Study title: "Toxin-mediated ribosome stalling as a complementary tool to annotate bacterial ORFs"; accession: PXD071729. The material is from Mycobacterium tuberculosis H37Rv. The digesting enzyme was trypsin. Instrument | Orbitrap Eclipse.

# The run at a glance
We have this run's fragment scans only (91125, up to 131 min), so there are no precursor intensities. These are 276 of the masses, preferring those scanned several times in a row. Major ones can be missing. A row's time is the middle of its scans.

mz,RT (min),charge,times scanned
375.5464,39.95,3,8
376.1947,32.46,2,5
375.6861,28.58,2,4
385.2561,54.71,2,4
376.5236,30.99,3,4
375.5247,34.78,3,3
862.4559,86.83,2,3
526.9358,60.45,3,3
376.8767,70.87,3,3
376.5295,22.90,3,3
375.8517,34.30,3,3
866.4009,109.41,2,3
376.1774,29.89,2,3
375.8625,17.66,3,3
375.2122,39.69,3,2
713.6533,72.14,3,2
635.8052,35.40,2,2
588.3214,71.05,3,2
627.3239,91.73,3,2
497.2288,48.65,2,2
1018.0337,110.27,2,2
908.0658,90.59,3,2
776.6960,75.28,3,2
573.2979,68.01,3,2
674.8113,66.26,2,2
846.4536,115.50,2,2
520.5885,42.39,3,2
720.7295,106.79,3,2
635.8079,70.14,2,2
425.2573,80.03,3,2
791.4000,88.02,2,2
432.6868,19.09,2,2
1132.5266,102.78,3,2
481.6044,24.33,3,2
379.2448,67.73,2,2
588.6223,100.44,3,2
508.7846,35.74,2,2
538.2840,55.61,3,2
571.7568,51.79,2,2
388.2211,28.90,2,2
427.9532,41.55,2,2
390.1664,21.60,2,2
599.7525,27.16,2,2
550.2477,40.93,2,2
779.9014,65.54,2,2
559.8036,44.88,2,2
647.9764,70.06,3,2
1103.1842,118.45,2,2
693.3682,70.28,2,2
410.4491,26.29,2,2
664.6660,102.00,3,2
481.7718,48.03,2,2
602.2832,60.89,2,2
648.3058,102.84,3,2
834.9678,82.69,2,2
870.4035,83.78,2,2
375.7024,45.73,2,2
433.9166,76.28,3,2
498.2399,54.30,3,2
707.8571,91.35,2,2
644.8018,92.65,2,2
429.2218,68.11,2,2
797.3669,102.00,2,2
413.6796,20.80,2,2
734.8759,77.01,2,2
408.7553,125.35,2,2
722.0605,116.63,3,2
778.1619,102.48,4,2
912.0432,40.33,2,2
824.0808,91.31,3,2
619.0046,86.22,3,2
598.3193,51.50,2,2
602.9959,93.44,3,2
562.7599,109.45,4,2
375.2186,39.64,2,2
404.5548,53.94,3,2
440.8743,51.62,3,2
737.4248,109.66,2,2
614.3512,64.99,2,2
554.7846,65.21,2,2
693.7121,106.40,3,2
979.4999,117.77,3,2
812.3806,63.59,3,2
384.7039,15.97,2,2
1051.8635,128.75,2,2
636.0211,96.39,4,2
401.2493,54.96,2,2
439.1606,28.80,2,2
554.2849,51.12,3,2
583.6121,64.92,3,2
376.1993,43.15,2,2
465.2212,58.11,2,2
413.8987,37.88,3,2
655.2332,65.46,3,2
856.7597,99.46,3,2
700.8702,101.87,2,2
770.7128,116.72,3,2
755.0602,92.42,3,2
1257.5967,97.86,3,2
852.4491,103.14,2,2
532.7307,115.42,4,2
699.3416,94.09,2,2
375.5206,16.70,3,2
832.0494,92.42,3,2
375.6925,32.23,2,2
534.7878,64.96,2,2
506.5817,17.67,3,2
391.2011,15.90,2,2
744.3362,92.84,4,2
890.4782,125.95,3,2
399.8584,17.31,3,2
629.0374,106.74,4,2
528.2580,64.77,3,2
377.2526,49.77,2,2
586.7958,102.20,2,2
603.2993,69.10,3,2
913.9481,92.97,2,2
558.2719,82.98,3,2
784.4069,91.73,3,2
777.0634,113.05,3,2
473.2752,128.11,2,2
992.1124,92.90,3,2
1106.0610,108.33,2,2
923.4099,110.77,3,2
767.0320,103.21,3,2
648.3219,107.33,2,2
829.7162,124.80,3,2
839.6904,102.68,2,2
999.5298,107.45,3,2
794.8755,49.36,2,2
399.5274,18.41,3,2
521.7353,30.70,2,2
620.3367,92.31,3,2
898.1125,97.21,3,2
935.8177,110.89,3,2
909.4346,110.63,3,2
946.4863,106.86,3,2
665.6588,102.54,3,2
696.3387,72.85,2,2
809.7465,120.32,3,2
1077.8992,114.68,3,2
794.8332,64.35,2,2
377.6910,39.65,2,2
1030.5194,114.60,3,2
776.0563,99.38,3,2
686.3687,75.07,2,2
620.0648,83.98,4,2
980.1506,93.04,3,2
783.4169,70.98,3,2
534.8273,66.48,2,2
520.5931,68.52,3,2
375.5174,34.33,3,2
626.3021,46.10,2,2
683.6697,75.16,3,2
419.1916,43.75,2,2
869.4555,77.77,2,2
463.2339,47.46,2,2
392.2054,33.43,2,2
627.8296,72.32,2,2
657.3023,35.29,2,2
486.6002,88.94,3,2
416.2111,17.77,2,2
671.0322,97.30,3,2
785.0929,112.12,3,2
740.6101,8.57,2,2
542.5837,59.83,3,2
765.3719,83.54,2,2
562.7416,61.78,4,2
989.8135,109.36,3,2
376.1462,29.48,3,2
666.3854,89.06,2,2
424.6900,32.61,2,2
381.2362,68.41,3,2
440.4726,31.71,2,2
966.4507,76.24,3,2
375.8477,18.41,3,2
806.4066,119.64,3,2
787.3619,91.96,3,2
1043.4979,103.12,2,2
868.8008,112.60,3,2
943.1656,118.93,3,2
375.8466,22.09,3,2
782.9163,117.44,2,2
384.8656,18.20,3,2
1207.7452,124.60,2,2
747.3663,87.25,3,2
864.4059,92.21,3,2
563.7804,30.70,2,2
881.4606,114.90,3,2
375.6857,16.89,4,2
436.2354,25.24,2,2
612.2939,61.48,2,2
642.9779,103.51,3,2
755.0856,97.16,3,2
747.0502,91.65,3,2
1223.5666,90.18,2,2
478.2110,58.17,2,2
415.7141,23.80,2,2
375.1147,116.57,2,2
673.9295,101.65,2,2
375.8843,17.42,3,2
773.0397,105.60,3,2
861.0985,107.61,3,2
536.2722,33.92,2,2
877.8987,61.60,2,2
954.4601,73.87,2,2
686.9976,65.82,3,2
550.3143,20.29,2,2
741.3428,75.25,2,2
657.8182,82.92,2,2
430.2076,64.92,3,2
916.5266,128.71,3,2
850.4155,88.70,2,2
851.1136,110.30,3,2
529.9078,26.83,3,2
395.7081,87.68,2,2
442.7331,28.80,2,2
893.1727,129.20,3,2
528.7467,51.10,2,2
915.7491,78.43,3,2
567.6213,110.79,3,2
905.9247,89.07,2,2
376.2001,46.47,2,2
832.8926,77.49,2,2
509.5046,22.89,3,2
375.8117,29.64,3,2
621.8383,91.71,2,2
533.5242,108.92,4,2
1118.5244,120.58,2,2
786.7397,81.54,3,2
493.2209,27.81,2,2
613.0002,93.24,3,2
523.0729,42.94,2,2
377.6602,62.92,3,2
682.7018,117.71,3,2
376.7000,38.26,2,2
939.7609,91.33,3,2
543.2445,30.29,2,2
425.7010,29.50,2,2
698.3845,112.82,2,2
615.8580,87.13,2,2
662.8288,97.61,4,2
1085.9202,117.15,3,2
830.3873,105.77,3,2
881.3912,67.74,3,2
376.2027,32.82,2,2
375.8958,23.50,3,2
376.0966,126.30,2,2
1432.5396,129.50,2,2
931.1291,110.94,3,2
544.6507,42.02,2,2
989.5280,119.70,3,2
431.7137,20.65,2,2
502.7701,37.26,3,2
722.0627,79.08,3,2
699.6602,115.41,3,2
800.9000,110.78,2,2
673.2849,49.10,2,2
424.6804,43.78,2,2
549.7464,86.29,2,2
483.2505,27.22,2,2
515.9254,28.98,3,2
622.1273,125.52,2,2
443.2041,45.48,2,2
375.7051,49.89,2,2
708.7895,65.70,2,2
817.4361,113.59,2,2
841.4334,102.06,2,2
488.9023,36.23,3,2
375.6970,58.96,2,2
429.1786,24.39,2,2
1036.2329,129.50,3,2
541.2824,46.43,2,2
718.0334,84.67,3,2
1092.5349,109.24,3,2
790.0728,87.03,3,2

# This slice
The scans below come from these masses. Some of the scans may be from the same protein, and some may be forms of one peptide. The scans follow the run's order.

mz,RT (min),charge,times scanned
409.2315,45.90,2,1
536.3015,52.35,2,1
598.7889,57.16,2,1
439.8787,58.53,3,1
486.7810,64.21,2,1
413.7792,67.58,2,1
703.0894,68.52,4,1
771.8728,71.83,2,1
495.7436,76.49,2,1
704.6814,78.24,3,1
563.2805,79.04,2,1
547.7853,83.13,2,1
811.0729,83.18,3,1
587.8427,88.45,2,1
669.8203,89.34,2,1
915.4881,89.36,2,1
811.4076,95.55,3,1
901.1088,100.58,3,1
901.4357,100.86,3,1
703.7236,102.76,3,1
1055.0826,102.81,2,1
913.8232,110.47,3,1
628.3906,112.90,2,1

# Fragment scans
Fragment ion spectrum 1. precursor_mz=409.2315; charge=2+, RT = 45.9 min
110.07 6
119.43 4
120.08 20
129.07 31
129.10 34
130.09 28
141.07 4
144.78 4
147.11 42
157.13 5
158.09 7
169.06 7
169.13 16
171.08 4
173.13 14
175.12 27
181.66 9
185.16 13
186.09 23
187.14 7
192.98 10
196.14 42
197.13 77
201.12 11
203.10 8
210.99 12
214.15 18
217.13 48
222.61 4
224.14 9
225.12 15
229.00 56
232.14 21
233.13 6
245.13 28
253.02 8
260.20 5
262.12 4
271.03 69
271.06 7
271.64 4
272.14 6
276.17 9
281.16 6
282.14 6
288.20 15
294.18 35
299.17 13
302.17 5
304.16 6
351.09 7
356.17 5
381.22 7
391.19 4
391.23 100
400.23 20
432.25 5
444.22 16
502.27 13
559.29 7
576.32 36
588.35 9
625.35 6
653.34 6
Matched peaks: imm(F) (120.08), y(1)-H2O (129.10), y(1)-NH3 (130.09), y(1) (147.11), a(2) (214.15), b(2)-H2O (224.14), b(2)-NH3 (225.12), y(2)-H2O (276.17), b(3)-H2O (281.16), b(3)-NH3 (282.14), y(2) (294.18), b(3) (299.17), y(3) (391.23), precursor-H2O++ (400.23), y(4)-NH3 (502.27), y(5)-NH3 (559.29), y(5) (576.32), b(6)-H2O (653.34)
Best match: QIGQPFK - 0.99

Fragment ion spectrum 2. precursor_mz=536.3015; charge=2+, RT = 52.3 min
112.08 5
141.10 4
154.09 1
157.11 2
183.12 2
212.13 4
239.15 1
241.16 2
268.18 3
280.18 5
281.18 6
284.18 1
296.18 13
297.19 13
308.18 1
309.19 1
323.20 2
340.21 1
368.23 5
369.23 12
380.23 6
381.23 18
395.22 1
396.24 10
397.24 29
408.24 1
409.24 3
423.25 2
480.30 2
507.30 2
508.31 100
Matched peaks: none
Best match: unidentified

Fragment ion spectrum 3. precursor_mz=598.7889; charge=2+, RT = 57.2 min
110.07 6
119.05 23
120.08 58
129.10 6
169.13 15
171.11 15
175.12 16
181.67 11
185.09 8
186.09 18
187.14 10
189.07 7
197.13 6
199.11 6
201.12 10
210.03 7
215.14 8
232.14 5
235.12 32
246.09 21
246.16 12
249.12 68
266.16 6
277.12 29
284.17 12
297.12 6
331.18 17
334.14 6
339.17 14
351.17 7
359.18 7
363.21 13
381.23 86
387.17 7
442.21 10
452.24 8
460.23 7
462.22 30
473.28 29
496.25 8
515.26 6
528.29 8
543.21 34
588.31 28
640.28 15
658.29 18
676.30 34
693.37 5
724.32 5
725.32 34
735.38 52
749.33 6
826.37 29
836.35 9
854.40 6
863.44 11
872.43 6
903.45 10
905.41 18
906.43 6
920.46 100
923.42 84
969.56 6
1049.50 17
Matched peaks: imm(F) (120.08), y(1) (175.12), y(2) (246.16), a(2) (249.12), b(2) (277.12), b(3) (334.14), y(4) (473.28), y(5) (588.31), y(6) (735.38), y(7) (863.44), y(8) (920.46), y(9) (1049.50)
Best match: FEGQFDQVAR - 0.99
Probable second peptide in the scan: MGGLTTDPVPTGGDDPHK (3+, m/z 598.95): b(2) (189.07), b(3) (246.09), y(2) (284.17), y(3) (381.23), b(5) (460.23), y(4) (496.25), b(7) (676.30), y(7) (725.32), y(8) (826.37), b(9) (872.43), y(9) (923.42)

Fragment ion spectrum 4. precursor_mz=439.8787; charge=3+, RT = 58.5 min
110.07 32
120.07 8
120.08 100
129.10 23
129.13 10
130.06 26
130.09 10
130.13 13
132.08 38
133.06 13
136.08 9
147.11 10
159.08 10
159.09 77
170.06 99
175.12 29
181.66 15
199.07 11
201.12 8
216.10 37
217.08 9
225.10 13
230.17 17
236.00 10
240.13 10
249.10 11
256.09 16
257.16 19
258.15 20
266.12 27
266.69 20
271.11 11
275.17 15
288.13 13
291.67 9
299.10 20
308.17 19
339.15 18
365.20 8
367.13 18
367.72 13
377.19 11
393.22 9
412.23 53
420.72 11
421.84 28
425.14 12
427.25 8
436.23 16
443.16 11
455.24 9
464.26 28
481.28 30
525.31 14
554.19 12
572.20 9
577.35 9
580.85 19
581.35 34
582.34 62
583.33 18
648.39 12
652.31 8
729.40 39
Matched peaks: imm(H) (110.07), imm(F) (120.08), y(1)-H2O (129.10), y(1)-NH3 (130.09), y(1) (147.11), imm(W) (159.09), y(2)-H2O (257.16), y(2)-NH3 (258.15), y(2) (275.17), a(2) (288.13), y(5)++ (291.67), internal GIH (308.17), y(6)++ (365.20), y(3) (412.23), y(7)-H2O++ (420.72), internal GIHQ (436.23), internal FGIH (455.24), y(4) (525.31), y(5) (582.34), y(6) (729.40)
Best match: WEGSEFGIHQK - 0.99

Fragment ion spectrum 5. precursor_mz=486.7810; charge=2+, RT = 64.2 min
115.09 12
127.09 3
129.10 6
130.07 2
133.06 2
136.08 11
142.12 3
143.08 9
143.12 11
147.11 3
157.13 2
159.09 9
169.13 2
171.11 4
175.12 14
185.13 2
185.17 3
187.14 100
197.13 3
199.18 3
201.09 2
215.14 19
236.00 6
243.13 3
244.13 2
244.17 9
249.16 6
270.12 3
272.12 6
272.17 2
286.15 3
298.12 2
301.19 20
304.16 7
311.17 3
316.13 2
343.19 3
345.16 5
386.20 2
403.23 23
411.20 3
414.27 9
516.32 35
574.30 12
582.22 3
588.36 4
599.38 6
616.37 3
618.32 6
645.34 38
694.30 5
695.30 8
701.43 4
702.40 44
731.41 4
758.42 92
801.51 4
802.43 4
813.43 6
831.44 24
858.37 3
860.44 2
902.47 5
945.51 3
Matched peaks: y(1)-H2O (129.10), internal IG-CO (143.12), y(1) (147.11), internal IA-CO (157.13), internal IG (171.11), internal IA (185.13), a(2) (187.14), b(2)-H2O (197.13), b(2) (215.14), y(2) (244.17), y(3) (301.19), internal IAC(cam) (345.16), y(4) (414.27), y(5) (574.30), y(6) (645.34), y(7) (758.42)
Best match: TIIAC(cam)IGPK - 0.99
Probable second peptide in the scan: AAEWIVER (2+, m/z 487.26): b(2) (143.08), y(1) (175.12), b(3) (272.12), y(2) (304.16), y(3) (403.23), y(4) (516.32), y(5) (702.40), y(6) (831.44), y(7) (902.47)

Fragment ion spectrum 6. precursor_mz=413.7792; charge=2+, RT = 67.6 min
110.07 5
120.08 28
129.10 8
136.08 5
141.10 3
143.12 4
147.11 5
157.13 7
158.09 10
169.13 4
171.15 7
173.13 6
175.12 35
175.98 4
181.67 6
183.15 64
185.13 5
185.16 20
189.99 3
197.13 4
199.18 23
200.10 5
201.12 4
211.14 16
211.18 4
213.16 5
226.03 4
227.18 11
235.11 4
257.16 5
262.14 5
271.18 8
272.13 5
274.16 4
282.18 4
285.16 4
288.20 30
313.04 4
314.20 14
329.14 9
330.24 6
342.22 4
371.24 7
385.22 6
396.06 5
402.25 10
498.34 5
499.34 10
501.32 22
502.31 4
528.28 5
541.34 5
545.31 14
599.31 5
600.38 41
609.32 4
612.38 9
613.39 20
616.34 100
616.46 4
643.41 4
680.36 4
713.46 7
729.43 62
Matched peaks: y(1)-NH3 (158.09), y(1) (175.12), a(2) (199.18), b(2) (227.18), y(2)-NH3 (272.13), y(3)-NH3 (385.22), y(3) (402.25), y(4) (501.32), y(5) (600.38), y(6) (713.46)
Best match: LLVVINR - 0.98

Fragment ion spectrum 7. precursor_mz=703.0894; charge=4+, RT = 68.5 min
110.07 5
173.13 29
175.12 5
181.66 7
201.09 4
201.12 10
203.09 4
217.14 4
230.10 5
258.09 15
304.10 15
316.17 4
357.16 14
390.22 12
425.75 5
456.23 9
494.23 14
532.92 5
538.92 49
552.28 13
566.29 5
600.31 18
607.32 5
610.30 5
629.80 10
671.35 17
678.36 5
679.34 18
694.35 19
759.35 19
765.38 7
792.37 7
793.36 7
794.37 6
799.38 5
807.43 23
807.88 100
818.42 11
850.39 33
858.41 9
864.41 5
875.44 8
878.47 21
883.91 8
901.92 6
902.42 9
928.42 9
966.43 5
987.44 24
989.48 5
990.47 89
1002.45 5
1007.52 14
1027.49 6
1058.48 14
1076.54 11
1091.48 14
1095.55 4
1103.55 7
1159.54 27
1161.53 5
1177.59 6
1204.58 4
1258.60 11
Matched peaks: imm(H) (110.07), a(2) (173.13), y(1) (175.12), internal AE (201.09), b(2) (201.12), internal PC(cam)-CO (230.10), internal PC(cam) (258.09), internal PC(cam)V (357.16), internal PC(cam)VV (456.23), y(8)++ (494.23), y(14)+++ (538.92), b(5) (566.29), y(11)++ (629.80), y(12)++ (679.34), b(6) (694.35), y(13)++ (759.35), y(6) (793.36), y(21)+++ (794.37), y(14)-NH3++ (799.38), b(7) (807.43), y(14)++ (807.88), y(7) (850.39), y(15)++ (858.41), b(8) (878.47), y(16)++ (901.92), y(16)++ isotope (902.42), y(17)++ (966.43), y(8) (987.44), b(9) (1007.52), y(9) (1058.48), b(10)-H2O (1076.54), y(10) (1159.54), b(11)-H2O (1177.59), y(11) (1258.60)
Best match: SLIDHQLAESTPC(cam)VVTAHGTTC(cam)QQR - 0.99

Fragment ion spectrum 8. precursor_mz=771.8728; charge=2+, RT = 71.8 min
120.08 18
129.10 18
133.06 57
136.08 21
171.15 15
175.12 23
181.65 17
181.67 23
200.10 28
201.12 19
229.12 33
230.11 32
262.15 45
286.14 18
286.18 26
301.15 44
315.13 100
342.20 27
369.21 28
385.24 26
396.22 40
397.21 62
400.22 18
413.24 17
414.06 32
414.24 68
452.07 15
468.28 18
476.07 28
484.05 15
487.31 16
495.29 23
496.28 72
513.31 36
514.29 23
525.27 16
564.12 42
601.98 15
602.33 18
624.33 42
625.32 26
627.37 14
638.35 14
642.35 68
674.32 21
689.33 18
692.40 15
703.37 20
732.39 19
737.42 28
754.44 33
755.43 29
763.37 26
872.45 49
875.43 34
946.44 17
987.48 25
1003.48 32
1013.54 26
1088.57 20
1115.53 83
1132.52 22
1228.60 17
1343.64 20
Matched peaks: y(1) (175.12), b(2) (200.10), y(2) (262.15), internal DIG (286.14), b(3) (315.13), internal DIL (342.20), y(8) (872.45), y(9) (987.48), y(11) (1115.53), y(12) (1228.60), y(13) (1343.64)
Best match: AQDIGADGPDILDSR - 0.99

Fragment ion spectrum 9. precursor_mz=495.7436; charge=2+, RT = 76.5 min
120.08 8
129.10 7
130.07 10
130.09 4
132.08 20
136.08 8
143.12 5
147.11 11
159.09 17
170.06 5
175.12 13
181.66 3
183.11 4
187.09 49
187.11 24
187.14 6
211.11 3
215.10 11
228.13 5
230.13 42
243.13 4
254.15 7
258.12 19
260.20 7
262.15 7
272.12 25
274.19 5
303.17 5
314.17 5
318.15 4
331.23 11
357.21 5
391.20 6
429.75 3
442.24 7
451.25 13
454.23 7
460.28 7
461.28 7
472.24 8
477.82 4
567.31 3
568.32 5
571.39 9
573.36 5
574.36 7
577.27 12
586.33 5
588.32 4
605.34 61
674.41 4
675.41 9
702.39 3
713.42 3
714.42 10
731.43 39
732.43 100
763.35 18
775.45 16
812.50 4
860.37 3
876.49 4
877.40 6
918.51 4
Matched peaks: imm(W) (159.09), y(1) (175.12), b(2)-NH3 (211.11), b(2) (228.13), y(2) (262.15), y(3) (391.20), y(4) (577.27), y(5) (763.35), y(6)-NH3 (860.37), y(6) (877.40)
Best match: LNWWESR - 0.90
Probable second peptide in the scan: AWGTIEALK (2+, m/z 494.78): y(1) (147.11), b(2) (258.12), y(2) (260.20), y(3) (331.23), y(4) (460.28), y(5) (573.36), y(6) (674.41), y(7) (731.43)

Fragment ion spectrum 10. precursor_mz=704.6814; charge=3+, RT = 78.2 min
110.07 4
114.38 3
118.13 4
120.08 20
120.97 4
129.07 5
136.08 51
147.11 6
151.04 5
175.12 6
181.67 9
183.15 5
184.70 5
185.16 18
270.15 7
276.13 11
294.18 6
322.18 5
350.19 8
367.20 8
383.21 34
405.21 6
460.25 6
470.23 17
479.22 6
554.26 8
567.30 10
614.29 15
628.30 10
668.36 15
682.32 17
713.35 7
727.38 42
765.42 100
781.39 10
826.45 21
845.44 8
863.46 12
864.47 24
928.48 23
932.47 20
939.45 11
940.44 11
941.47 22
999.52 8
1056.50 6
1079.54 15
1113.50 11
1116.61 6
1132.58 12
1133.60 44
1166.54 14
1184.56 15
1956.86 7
Matched peaks: imm(H) (110.07), internal GA (129.07), imm(Y) (136.08), y(1) (147.11), b(3) (322.18), y(3) (367.20), y(7)++ (383.21), b(5) (614.29), y(6) (668.36), b(6) (727.38), y(7) (765.42), b(7) (826.45), y(8) (928.48), b(8) (941.47), y(9) (999.52), b(9) (1056.50), b(11)-H2O (1166.54), b(11) (1184.56)
Best match: IAHEYLVDN(deam)GAYPSTLGYK - 0.98

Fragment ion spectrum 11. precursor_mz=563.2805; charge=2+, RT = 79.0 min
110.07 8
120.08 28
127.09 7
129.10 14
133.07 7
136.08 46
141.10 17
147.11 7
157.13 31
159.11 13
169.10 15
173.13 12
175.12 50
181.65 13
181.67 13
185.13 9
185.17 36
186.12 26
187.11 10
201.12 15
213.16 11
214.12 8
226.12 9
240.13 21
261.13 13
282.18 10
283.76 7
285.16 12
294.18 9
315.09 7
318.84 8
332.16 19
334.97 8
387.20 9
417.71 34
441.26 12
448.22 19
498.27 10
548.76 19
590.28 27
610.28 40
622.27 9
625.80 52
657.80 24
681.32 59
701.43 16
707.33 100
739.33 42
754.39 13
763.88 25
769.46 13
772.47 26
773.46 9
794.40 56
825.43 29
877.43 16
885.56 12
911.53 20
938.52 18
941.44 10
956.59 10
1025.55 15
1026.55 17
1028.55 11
Matched peaks: imm(F) (120.08), a(2) (157.13), y(1) (175.12), b(2) (185.13), b(3) (332.16), b(5)-H2O (498.27), y(5) (610.28), y(6) (681.32), y(7) (794.40), y(8) (941.44)
Best match: ALM(ox)LAAC(cam)FGR - 0.99

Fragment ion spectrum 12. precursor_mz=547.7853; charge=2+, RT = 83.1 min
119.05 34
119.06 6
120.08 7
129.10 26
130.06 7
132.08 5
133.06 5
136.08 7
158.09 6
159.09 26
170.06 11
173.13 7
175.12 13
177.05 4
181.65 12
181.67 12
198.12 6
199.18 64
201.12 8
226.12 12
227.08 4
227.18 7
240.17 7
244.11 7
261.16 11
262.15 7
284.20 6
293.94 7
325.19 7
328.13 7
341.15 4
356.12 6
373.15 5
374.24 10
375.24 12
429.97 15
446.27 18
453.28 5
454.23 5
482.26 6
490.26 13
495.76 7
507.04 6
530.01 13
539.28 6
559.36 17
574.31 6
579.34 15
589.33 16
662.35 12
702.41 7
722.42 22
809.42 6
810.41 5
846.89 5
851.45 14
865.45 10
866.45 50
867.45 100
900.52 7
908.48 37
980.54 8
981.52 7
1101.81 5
Matched peaks: imm(Y) (136.08), y(1)-NH3 (158.09), imm(W) (159.09), y(1) (175.12), b(2) (244.11), y(2) (262.15), b(3) (373.15), y(4) (446.27), precursor-NH3++ (539.28), y(5) (559.36), y(6) (722.42), y(7) (851.45), y(8) (908.48)
Best match: WGEYLLASR - 0.99
Probable second peptide in the scan: LIGFSAELGGK (2+, m/z 546.31): b(2) (227.18), y(3) (261.16), b(3) (284.20), y(4) (374.24), b(6) (589.33)

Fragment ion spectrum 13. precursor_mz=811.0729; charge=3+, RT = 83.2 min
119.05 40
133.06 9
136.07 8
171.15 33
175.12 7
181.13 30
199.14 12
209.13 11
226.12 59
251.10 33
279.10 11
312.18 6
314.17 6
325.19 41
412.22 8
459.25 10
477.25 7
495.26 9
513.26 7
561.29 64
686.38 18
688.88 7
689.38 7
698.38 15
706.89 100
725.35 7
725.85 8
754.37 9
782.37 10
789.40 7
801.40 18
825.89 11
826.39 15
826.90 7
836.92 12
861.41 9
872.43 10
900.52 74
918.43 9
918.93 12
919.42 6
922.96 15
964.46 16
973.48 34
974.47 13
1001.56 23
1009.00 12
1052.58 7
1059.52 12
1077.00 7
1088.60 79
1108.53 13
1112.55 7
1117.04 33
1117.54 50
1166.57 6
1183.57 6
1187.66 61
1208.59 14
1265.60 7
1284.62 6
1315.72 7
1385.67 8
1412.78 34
Matched peaks: a(2) (171.15), b(2)-H2O (181.13), b(2) (199.14), b(3) (314.17), y(5) (561.29), y(7) (789.40), y(15)++ (836.92), y(16)++ (872.43), y(17)++ (922.96), y(18)++ (973.48), y(19)++ (1009.00), y(20)++ (1059.52), y(21)-NH3++ (1108.53), y(21)++ (1117.04), y(21)++ isotope (1117.54), y(22)++ (1166.57), b(12)-NH3 (1183.57)
Best match: VVDTATTAGMRPVDIDLDPSTEK - 0.90
Probable second peptide in the scan: DYSTQNASGGPSGPFYDGAVFHR (3+, m/z 810.70): y(1) (175.12), b(2) (279.10), y(2) (312.18), y(3) (459.25), y(6) (686.38), y(7) (801.40), y(8) (964.46), y(10) (1208.59), y(11) (1265.60)

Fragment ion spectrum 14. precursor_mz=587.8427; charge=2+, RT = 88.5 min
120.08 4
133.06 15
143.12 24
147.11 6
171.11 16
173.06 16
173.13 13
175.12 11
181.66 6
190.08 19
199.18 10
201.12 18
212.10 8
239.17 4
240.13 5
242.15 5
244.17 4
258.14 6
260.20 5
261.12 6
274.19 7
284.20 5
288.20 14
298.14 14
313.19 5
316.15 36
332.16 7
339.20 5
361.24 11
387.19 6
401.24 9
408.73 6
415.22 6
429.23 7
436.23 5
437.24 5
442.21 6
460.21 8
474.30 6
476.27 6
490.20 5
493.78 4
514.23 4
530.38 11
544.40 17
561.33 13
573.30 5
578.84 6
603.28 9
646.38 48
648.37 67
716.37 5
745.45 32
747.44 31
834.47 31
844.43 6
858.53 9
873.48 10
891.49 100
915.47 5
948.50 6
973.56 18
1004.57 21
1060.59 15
Matched peaks: a(2) (143.12), b(2) (171.11), y(1) (175.12), internal LGS-H2O (240.13), internal LGS (258.14), y(2) (274.19), b(3) (284.20), y(8)-H2O++ (408.73), y(9)-H2O++ (437.24), y(4) (474.30), y(10)-H2O++ (493.78), y(5) (561.33), precursor-H2O++ (578.84), y(6) (648.37), y(7) (747.44), y(8) (834.47), y(9)-H2O (873.48), y(9) (891.49), y(10) (1004.57)
Best match: GLLGSVSSSLVR - 0.99
Probable second peptide in the scan: LSDLVGLDTLK (2+, m/z 587.34): y(1) (147.11), b(2) (201.12), y(2) (260.20), b(3) (316.15), y(3) (361.24), b(4) (429.23), y(4) (476.27), y(6) (646.38), y(7) (745.45), y(8) (858.53), y(9) (973.56), y(10) (1060.59)

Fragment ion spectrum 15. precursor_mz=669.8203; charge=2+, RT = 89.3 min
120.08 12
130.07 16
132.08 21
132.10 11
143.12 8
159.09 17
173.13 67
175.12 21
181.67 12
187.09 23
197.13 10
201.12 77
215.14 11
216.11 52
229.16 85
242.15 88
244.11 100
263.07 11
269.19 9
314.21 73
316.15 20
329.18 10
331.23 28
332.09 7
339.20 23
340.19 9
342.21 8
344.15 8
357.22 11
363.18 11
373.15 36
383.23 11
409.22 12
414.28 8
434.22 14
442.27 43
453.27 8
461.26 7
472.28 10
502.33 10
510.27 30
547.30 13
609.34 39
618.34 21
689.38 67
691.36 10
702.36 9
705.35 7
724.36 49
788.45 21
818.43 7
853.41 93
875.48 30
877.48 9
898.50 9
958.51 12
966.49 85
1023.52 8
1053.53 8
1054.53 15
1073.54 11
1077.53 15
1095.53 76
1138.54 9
Matched peaks: imm(W) (159.09), y(1) (175.12), a(2) (216.11), b(2) (244.11), internal EDV (344.15), b(3) (373.15), y(3) (409.22), y(4) (510.27), y(5) (609.34), y(6) (724.36), y(7) (853.41), y(8) (966.49), y(9)-H2O (1077.53), y(9) (1095.53)
Best match: GWEIEDVTAYR - 0.99
Probable second peptide in the scan: SLDM(ox)SVAALAGMR (2+, m/z 669.33): b(2) (201.12), b(3) (316.15), y(3) (363.18), y(4) (434.22), y(5) (547.30), y(6) (618.34), y(7) (689.38), y(8) (788.45), y(9) (875.48)

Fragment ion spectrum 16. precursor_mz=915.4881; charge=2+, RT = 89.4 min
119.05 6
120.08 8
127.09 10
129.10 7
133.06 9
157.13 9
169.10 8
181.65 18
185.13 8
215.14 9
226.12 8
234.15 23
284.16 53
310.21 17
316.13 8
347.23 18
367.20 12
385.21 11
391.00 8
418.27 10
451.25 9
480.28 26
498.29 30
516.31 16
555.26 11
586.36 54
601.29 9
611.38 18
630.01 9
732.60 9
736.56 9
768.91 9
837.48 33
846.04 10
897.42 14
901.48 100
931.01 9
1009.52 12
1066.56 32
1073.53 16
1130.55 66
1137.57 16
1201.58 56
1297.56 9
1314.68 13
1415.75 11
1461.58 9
Matched peaks: y(1)-H2O (129.10), internal LA-CO (157.13), internal AP (169.10), internal LA (185.13), internal TL (215.14), y(2) (234.15), b(3)-H2O (284.16), internal PM(ox)A (316.13), y(3) (347.23), y(4) (418.27), y(9)++ (451.25), b(5)-H2O (498.29), b(5) (516.31), internal PM(ox)APAA (555.26), y(6) (586.36), y(13)++ (601.29), b(6)-H2O (611.38), y(9)-CH4SO (837.48), y(9) (901.48), y(12)-CH4SO (1066.56), y(11) (1073.53), y(12) (1130.55), y(13) (1201.58), y(14) (1314.68)
Best match: STLLTLAGGDPM(ox)APAAISK - 0.99

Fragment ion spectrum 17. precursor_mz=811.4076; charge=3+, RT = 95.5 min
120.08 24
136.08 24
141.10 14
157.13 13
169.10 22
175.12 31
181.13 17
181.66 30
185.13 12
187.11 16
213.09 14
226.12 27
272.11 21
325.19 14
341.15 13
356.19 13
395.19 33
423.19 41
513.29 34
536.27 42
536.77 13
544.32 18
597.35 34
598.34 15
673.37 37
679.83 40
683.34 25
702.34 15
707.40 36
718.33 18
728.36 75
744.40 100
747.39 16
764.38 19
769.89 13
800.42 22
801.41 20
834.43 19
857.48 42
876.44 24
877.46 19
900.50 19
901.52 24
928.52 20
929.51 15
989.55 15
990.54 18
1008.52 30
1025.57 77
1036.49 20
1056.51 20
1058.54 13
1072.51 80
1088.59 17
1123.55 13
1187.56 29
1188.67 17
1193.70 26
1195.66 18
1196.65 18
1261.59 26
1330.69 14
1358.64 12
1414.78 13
Matched peaks: imm(F) (120.08), y(1) (175.12), b(4)-H2O (423.19), y(9)++ (513.29), b(5)-H2O (536.27), y(4) (544.32), y(5) (673.37), b(6)-H2O (683.34), y(6) (744.40), b(7) (800.42), y(7) (857.48), y(8) (928.52), y(9) (1025.57)
Best match: EPDVLFVESSSTDPAIAEQIQR isolated at M+1 - 0.90

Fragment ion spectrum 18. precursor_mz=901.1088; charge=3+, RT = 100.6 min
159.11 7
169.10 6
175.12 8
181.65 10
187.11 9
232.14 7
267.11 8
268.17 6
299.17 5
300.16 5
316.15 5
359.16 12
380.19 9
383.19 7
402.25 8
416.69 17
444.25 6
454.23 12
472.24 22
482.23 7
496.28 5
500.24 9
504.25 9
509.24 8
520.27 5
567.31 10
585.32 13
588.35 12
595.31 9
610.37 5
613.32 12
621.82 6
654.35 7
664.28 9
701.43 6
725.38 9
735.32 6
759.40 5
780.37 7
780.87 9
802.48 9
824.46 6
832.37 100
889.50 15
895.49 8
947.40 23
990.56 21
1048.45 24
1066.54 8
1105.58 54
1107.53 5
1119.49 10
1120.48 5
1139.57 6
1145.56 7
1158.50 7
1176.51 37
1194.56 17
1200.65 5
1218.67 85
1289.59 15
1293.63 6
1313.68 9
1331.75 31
Matched peaks: a(2) (159.11), b(2)-H2O (169.10), y(1) (175.12), b(2) (187.11), y(2) (232.14), internal PAV (268.17), internal LQG (299.17), b(3) (316.15), y(7)-H2O++ (359.16), internal DPAV (383.19), y(8)++ (416.69), internal TTLQ (444.25), b(5)-H2O (500.24), y(5) (504.25), b(6)-H2O (613.32), y(6) (664.28), y(7) (735.32), y(8) (832.37), y(9) (947.40), y(10) (1048.45), y(11) (1119.49), b(11) (1145.56), y(12)-H2O (1158.50), y(12) (1176.51), y(13) (1289.59)
Best match: SVETTLQGLTDPAVLGATDPAC(cam)SANGR - 0.99
Probable second peptide in the scan: ATADLIIDTSTLSVGGLR (2+, m/z 902.00): y(4) (402.25), b(5) (472.24), b(6) (585.32), y(6) (588.35), y(7) (701.43), y(8) (802.48), y(10) (990.56), y(11) (1105.58), y(12) (1218.67), y(13) (1331.75)

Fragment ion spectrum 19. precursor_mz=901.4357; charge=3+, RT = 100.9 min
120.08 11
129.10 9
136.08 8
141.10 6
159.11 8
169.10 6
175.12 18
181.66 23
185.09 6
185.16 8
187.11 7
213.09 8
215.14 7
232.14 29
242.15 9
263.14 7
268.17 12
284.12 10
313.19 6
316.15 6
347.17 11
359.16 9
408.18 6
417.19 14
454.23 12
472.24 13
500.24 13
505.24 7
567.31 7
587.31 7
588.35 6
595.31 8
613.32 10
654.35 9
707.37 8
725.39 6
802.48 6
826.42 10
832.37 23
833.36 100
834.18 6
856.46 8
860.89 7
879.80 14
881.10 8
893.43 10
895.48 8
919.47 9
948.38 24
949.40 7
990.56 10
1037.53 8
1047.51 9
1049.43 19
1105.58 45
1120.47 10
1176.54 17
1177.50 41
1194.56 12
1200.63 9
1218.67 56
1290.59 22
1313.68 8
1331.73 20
Against scan 18, the neutral mass is about 0.98 Da heavier. Shared peaks include scan 18's b(2), b(3), y(1) and y(2). Shifted by that mass, divided by the ion's charge: scan 18's y(5) to 505.24, y(8) to 833.36, y(8)++ to 417.19, y(9) to 948.38, y(10) to 1049.43.
Matched peaks: a(2) (159.11), b(2)-H2O (169.10), y(1) (175.12), b(2) (187.11), internal DP (213.09), internal TL (215.14), y(2) (232.14), internal LQ (242.15), internal PAV (268.17), internal DPA (284.12), b(3) (316.15), y(3) (347.17), y(8)-H2O++ (408.18), y(8)++ (417.19), b(5)-H2O (500.24), y(5) (505.24), b(6)-H2O (613.32), y(8) (833.36), y(9) (948.38), y(10) (1049.43), y(11) (1120.47), y(12) (1177.50), y(13) (1290.59), b(13) (1313.68)
Best match: SVETTLQGLTDPAVLGATDPAC(cam)SAN(deam)GR - 0.98

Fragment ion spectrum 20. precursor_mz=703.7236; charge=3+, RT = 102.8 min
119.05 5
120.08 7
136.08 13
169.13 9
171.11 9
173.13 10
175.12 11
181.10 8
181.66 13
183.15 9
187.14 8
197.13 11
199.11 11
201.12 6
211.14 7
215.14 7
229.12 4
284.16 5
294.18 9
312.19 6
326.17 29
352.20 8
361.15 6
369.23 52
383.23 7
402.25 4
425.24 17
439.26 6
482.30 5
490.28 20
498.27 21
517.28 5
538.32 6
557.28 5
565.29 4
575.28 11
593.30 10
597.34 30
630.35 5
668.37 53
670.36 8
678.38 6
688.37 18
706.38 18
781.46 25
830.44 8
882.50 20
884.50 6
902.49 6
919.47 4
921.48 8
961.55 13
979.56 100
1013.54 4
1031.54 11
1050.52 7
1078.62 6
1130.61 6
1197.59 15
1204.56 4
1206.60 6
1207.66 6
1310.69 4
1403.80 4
Matched peaks: imm(Y) (136.08), internal AV (171.11), y(1) (175.12), internal PT-H2O (181.10), internal LP-CO (183.15), a(2) (187.14), b(2)-H2O (197.13), internal PT (199.11), internal VE-CO (201.12), internal LP (211.14), b(2) (215.14), internal VE (229.12), b(3)-H2O (284.16), internal PTI-H2O (294.18), internal PTI (312.19), internal PVE (326.17), y(3)-NH3 (352.20), y(3) (369.23), internal PTIA (383.23), internal PVEV (425.24), internal LPVE (439.26), internal PTIAV (482.30), y(9)++ (490.28), y(4) (498.27), b(6)-H2O (575.28), b(6) (593.30), y(5) (597.34), y(6) (668.37), a(7) (678.38), b(7)-H2O (688.37), b(7) (706.38), y(7) (781.46), y(8) (882.50), b(9)-H2O (884.50), b(9) (902.49), y(9)-H2O (961.55), y(9) (979.56), b(10)-H2O (1013.54), b(10) (1031.54), y(10) (1078.62), b(11) (1130.61), y(11) (1207.66), b(13)-H2O (1310.69), y(13) (1403.80)
Best match: LTSYGALPVEVPTIAVEPPR - 0.99

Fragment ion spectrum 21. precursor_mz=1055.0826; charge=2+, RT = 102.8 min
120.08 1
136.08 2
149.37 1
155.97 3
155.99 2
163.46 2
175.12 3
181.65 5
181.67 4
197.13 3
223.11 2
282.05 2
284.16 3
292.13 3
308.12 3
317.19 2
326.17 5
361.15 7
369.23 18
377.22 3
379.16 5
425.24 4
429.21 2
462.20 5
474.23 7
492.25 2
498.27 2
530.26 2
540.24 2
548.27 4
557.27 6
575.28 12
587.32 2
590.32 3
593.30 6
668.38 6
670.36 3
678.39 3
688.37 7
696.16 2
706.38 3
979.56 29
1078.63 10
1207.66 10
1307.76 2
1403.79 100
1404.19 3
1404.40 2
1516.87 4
The same neutral mass as scan 20, at another charge and at about the same time. Shared peaks include that scan's y(1), y(3), y(4), y(6), y(9), y(10), y(11) and y(13).
Matched peaks: imm(Y) (136.08), y(1) (175.12), b(2)-H2O (197.13), b(3)-H2O (284.16), internal YGA (292.13), internal SYG (308.12), internal PVE (326.17), y(3) (369.23), internal SYGA (379.16), internal PVEV (425.24), y(4) (498.27), b(6)-H2O (575.28), b(6) (593.30), y(6) (668.38), a(7) (678.39), b(7)-H2O (688.37), b(7) (706.38), y(9) (979.56), y(10) (1078.63), y(11) (1207.66), y(13) (1403.79), y(14) (1516.87)
Best match: LTSYGALPVEVPTIAVEPPR - 0.90

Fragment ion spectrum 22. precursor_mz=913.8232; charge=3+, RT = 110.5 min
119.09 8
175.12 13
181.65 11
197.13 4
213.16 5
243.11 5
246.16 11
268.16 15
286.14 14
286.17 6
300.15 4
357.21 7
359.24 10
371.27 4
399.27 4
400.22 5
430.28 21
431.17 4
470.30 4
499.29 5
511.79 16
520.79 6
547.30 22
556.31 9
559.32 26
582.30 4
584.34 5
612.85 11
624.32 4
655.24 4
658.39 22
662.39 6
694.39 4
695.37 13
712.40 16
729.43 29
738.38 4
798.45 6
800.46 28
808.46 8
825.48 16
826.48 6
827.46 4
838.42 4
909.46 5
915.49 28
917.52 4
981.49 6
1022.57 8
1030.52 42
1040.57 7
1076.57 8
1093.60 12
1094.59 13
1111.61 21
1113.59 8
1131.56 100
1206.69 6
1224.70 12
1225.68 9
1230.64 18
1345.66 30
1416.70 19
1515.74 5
Matched peaks: y(1) (175.12), b(2)-H2O (197.13), internal IV (213.16), internal NQ (243.11), y(2) (246.16), b(3)-H2O (268.16), internal VAD (286.14), b(3) (286.17), internal TALA (357.21), y(3) (359.24), y(4) (430.28), internal DVTD (431.17), b(5) (470.30), y(5) (559.32), b(6) (584.34), y(6) (658.39), b(7)-H2O (694.39), b(7)-NH3 (695.37), b(7) (712.40), y(7) (729.43), y(8) (800.46), b(8)-NH3 (808.46), b(8) (825.48), y(9) (915.49), b(11)-H2O (1022.57), y(10) (1030.52), b(11) (1040.57), b(12)-H2O (1093.60), b(12)-NH3 (1094.59), b(12) (1111.61), y(11) (1131.56), b(13)-H2O (1206.69), b(13) (1224.70), y(12) (1230.64), y(13) (1345.66), y(14) (1416.70)
Best match: ITALANQIGGTAIVADVTDDAAVEALAR - 0.99

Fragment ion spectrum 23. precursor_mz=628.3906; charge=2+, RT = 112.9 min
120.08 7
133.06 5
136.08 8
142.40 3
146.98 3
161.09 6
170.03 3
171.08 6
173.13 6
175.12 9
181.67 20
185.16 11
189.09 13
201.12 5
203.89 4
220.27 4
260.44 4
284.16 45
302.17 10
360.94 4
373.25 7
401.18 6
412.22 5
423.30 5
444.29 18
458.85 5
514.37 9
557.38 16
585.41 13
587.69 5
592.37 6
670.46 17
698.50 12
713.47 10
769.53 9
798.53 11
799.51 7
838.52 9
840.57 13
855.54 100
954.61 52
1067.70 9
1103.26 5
Matched peaks: a(2) (161.09), b(2)-H2O (171.08), internal SL-CO (173.13), y(1) (175.12), b(2) (189.09), internal SL (201.12), b(3)-H2O (284.16), b(3) (302.17), y(4) (444.29), y(5) (557.38), y(6) (670.46), y(7) (798.53), y(8)-NH3 (838.52), y(8) (855.54), y(9) (954.61), y(10) (1067.70)
Best match: TSLVGQLIGLVR - 0.99

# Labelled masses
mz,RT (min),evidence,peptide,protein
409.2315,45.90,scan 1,QIGQPFK,Rv2959c
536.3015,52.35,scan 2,unassigned,-
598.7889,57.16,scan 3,FEGQFDQVAR,fadE6
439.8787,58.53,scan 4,WEGSEFGIHQK,Conserved protein (O53356)
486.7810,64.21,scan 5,TIIAC(cam)IGPK,hemD
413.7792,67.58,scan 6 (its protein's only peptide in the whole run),LLVVINR,Rv2923c (rests on one peptide)
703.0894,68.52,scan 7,SLIDHQLAESTPC(cam)VVTAHGTTC(cam)QQR,hemD
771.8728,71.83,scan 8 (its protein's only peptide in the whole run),AQDIGADGPDILDSR,pks10 (rests on one peptide)
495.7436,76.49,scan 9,LNWWESR,hemD
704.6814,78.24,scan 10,IAHEYLVDN(deam)GAYPSTLGYK,map
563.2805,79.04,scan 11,ALM(ox)LAAC(cam)FGR,fadE6
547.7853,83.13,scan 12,WGEYLLASR,fadE6
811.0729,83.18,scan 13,VVDTATTAGMRPVDIDLDPSTEK,fadE6
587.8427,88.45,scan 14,GLLGSVSSSLVR,Rv2005c
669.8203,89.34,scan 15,GWEIEDVTAYR,hemD
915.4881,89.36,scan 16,STLLTLAGGDPM(ox)APAAISK,fadE6
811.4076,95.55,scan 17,EPDVLFVESSSTDPAIAEQIQR isolated at M+1,Rv2959c
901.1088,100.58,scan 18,SVETTLQGLTDPAVLGATDPAC(cam)SANGR,hemD
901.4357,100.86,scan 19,SVETTLQGLTDPAVLGATDPAC(cam)SAN(deam)GR,hemD
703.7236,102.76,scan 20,LTSYGALPVEVPTIAVEPPR,hemD
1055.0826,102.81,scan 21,LTSYGALPVEVPTIAVEPPR,hemD
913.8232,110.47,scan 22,ITALANQIGGTAIVADVTDDAAVEALAR,Rv0484c
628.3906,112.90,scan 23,TSLVGQLIGLVR,Rv2959c

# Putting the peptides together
- Scans 1, 17 and 23: 3 peptides of Rhamnosyl O-methyltransferase (Rv2959c, P9WIM5). These scans cover residues 9-20, 103-109 and 127-148 of its 245 residues.
- Scans 3, 11, 12, 13 and 16: 5 peptides of Probable acyl-CoA dehydrogenase FadE6 (fadE6, P95228). These scans cover residues 332-341, 349-371, 615-624, 644-662 and 696-704 of its 731 residues.
- Scans 5, 7, 9, 15, 18, 19, 20 and 21: 6 peptides of Probable uroporphyrin-III C-methyltransferase HemD (Uroporphyrinogen III methylase) (Urogen III methylase) (SUMT) (Urogen III methylase) (UROM) (hemD, Q6MX34). These scans cover residues 213-264, 285-291, 314-333, 451-461 and 506-514 of its 565 residues.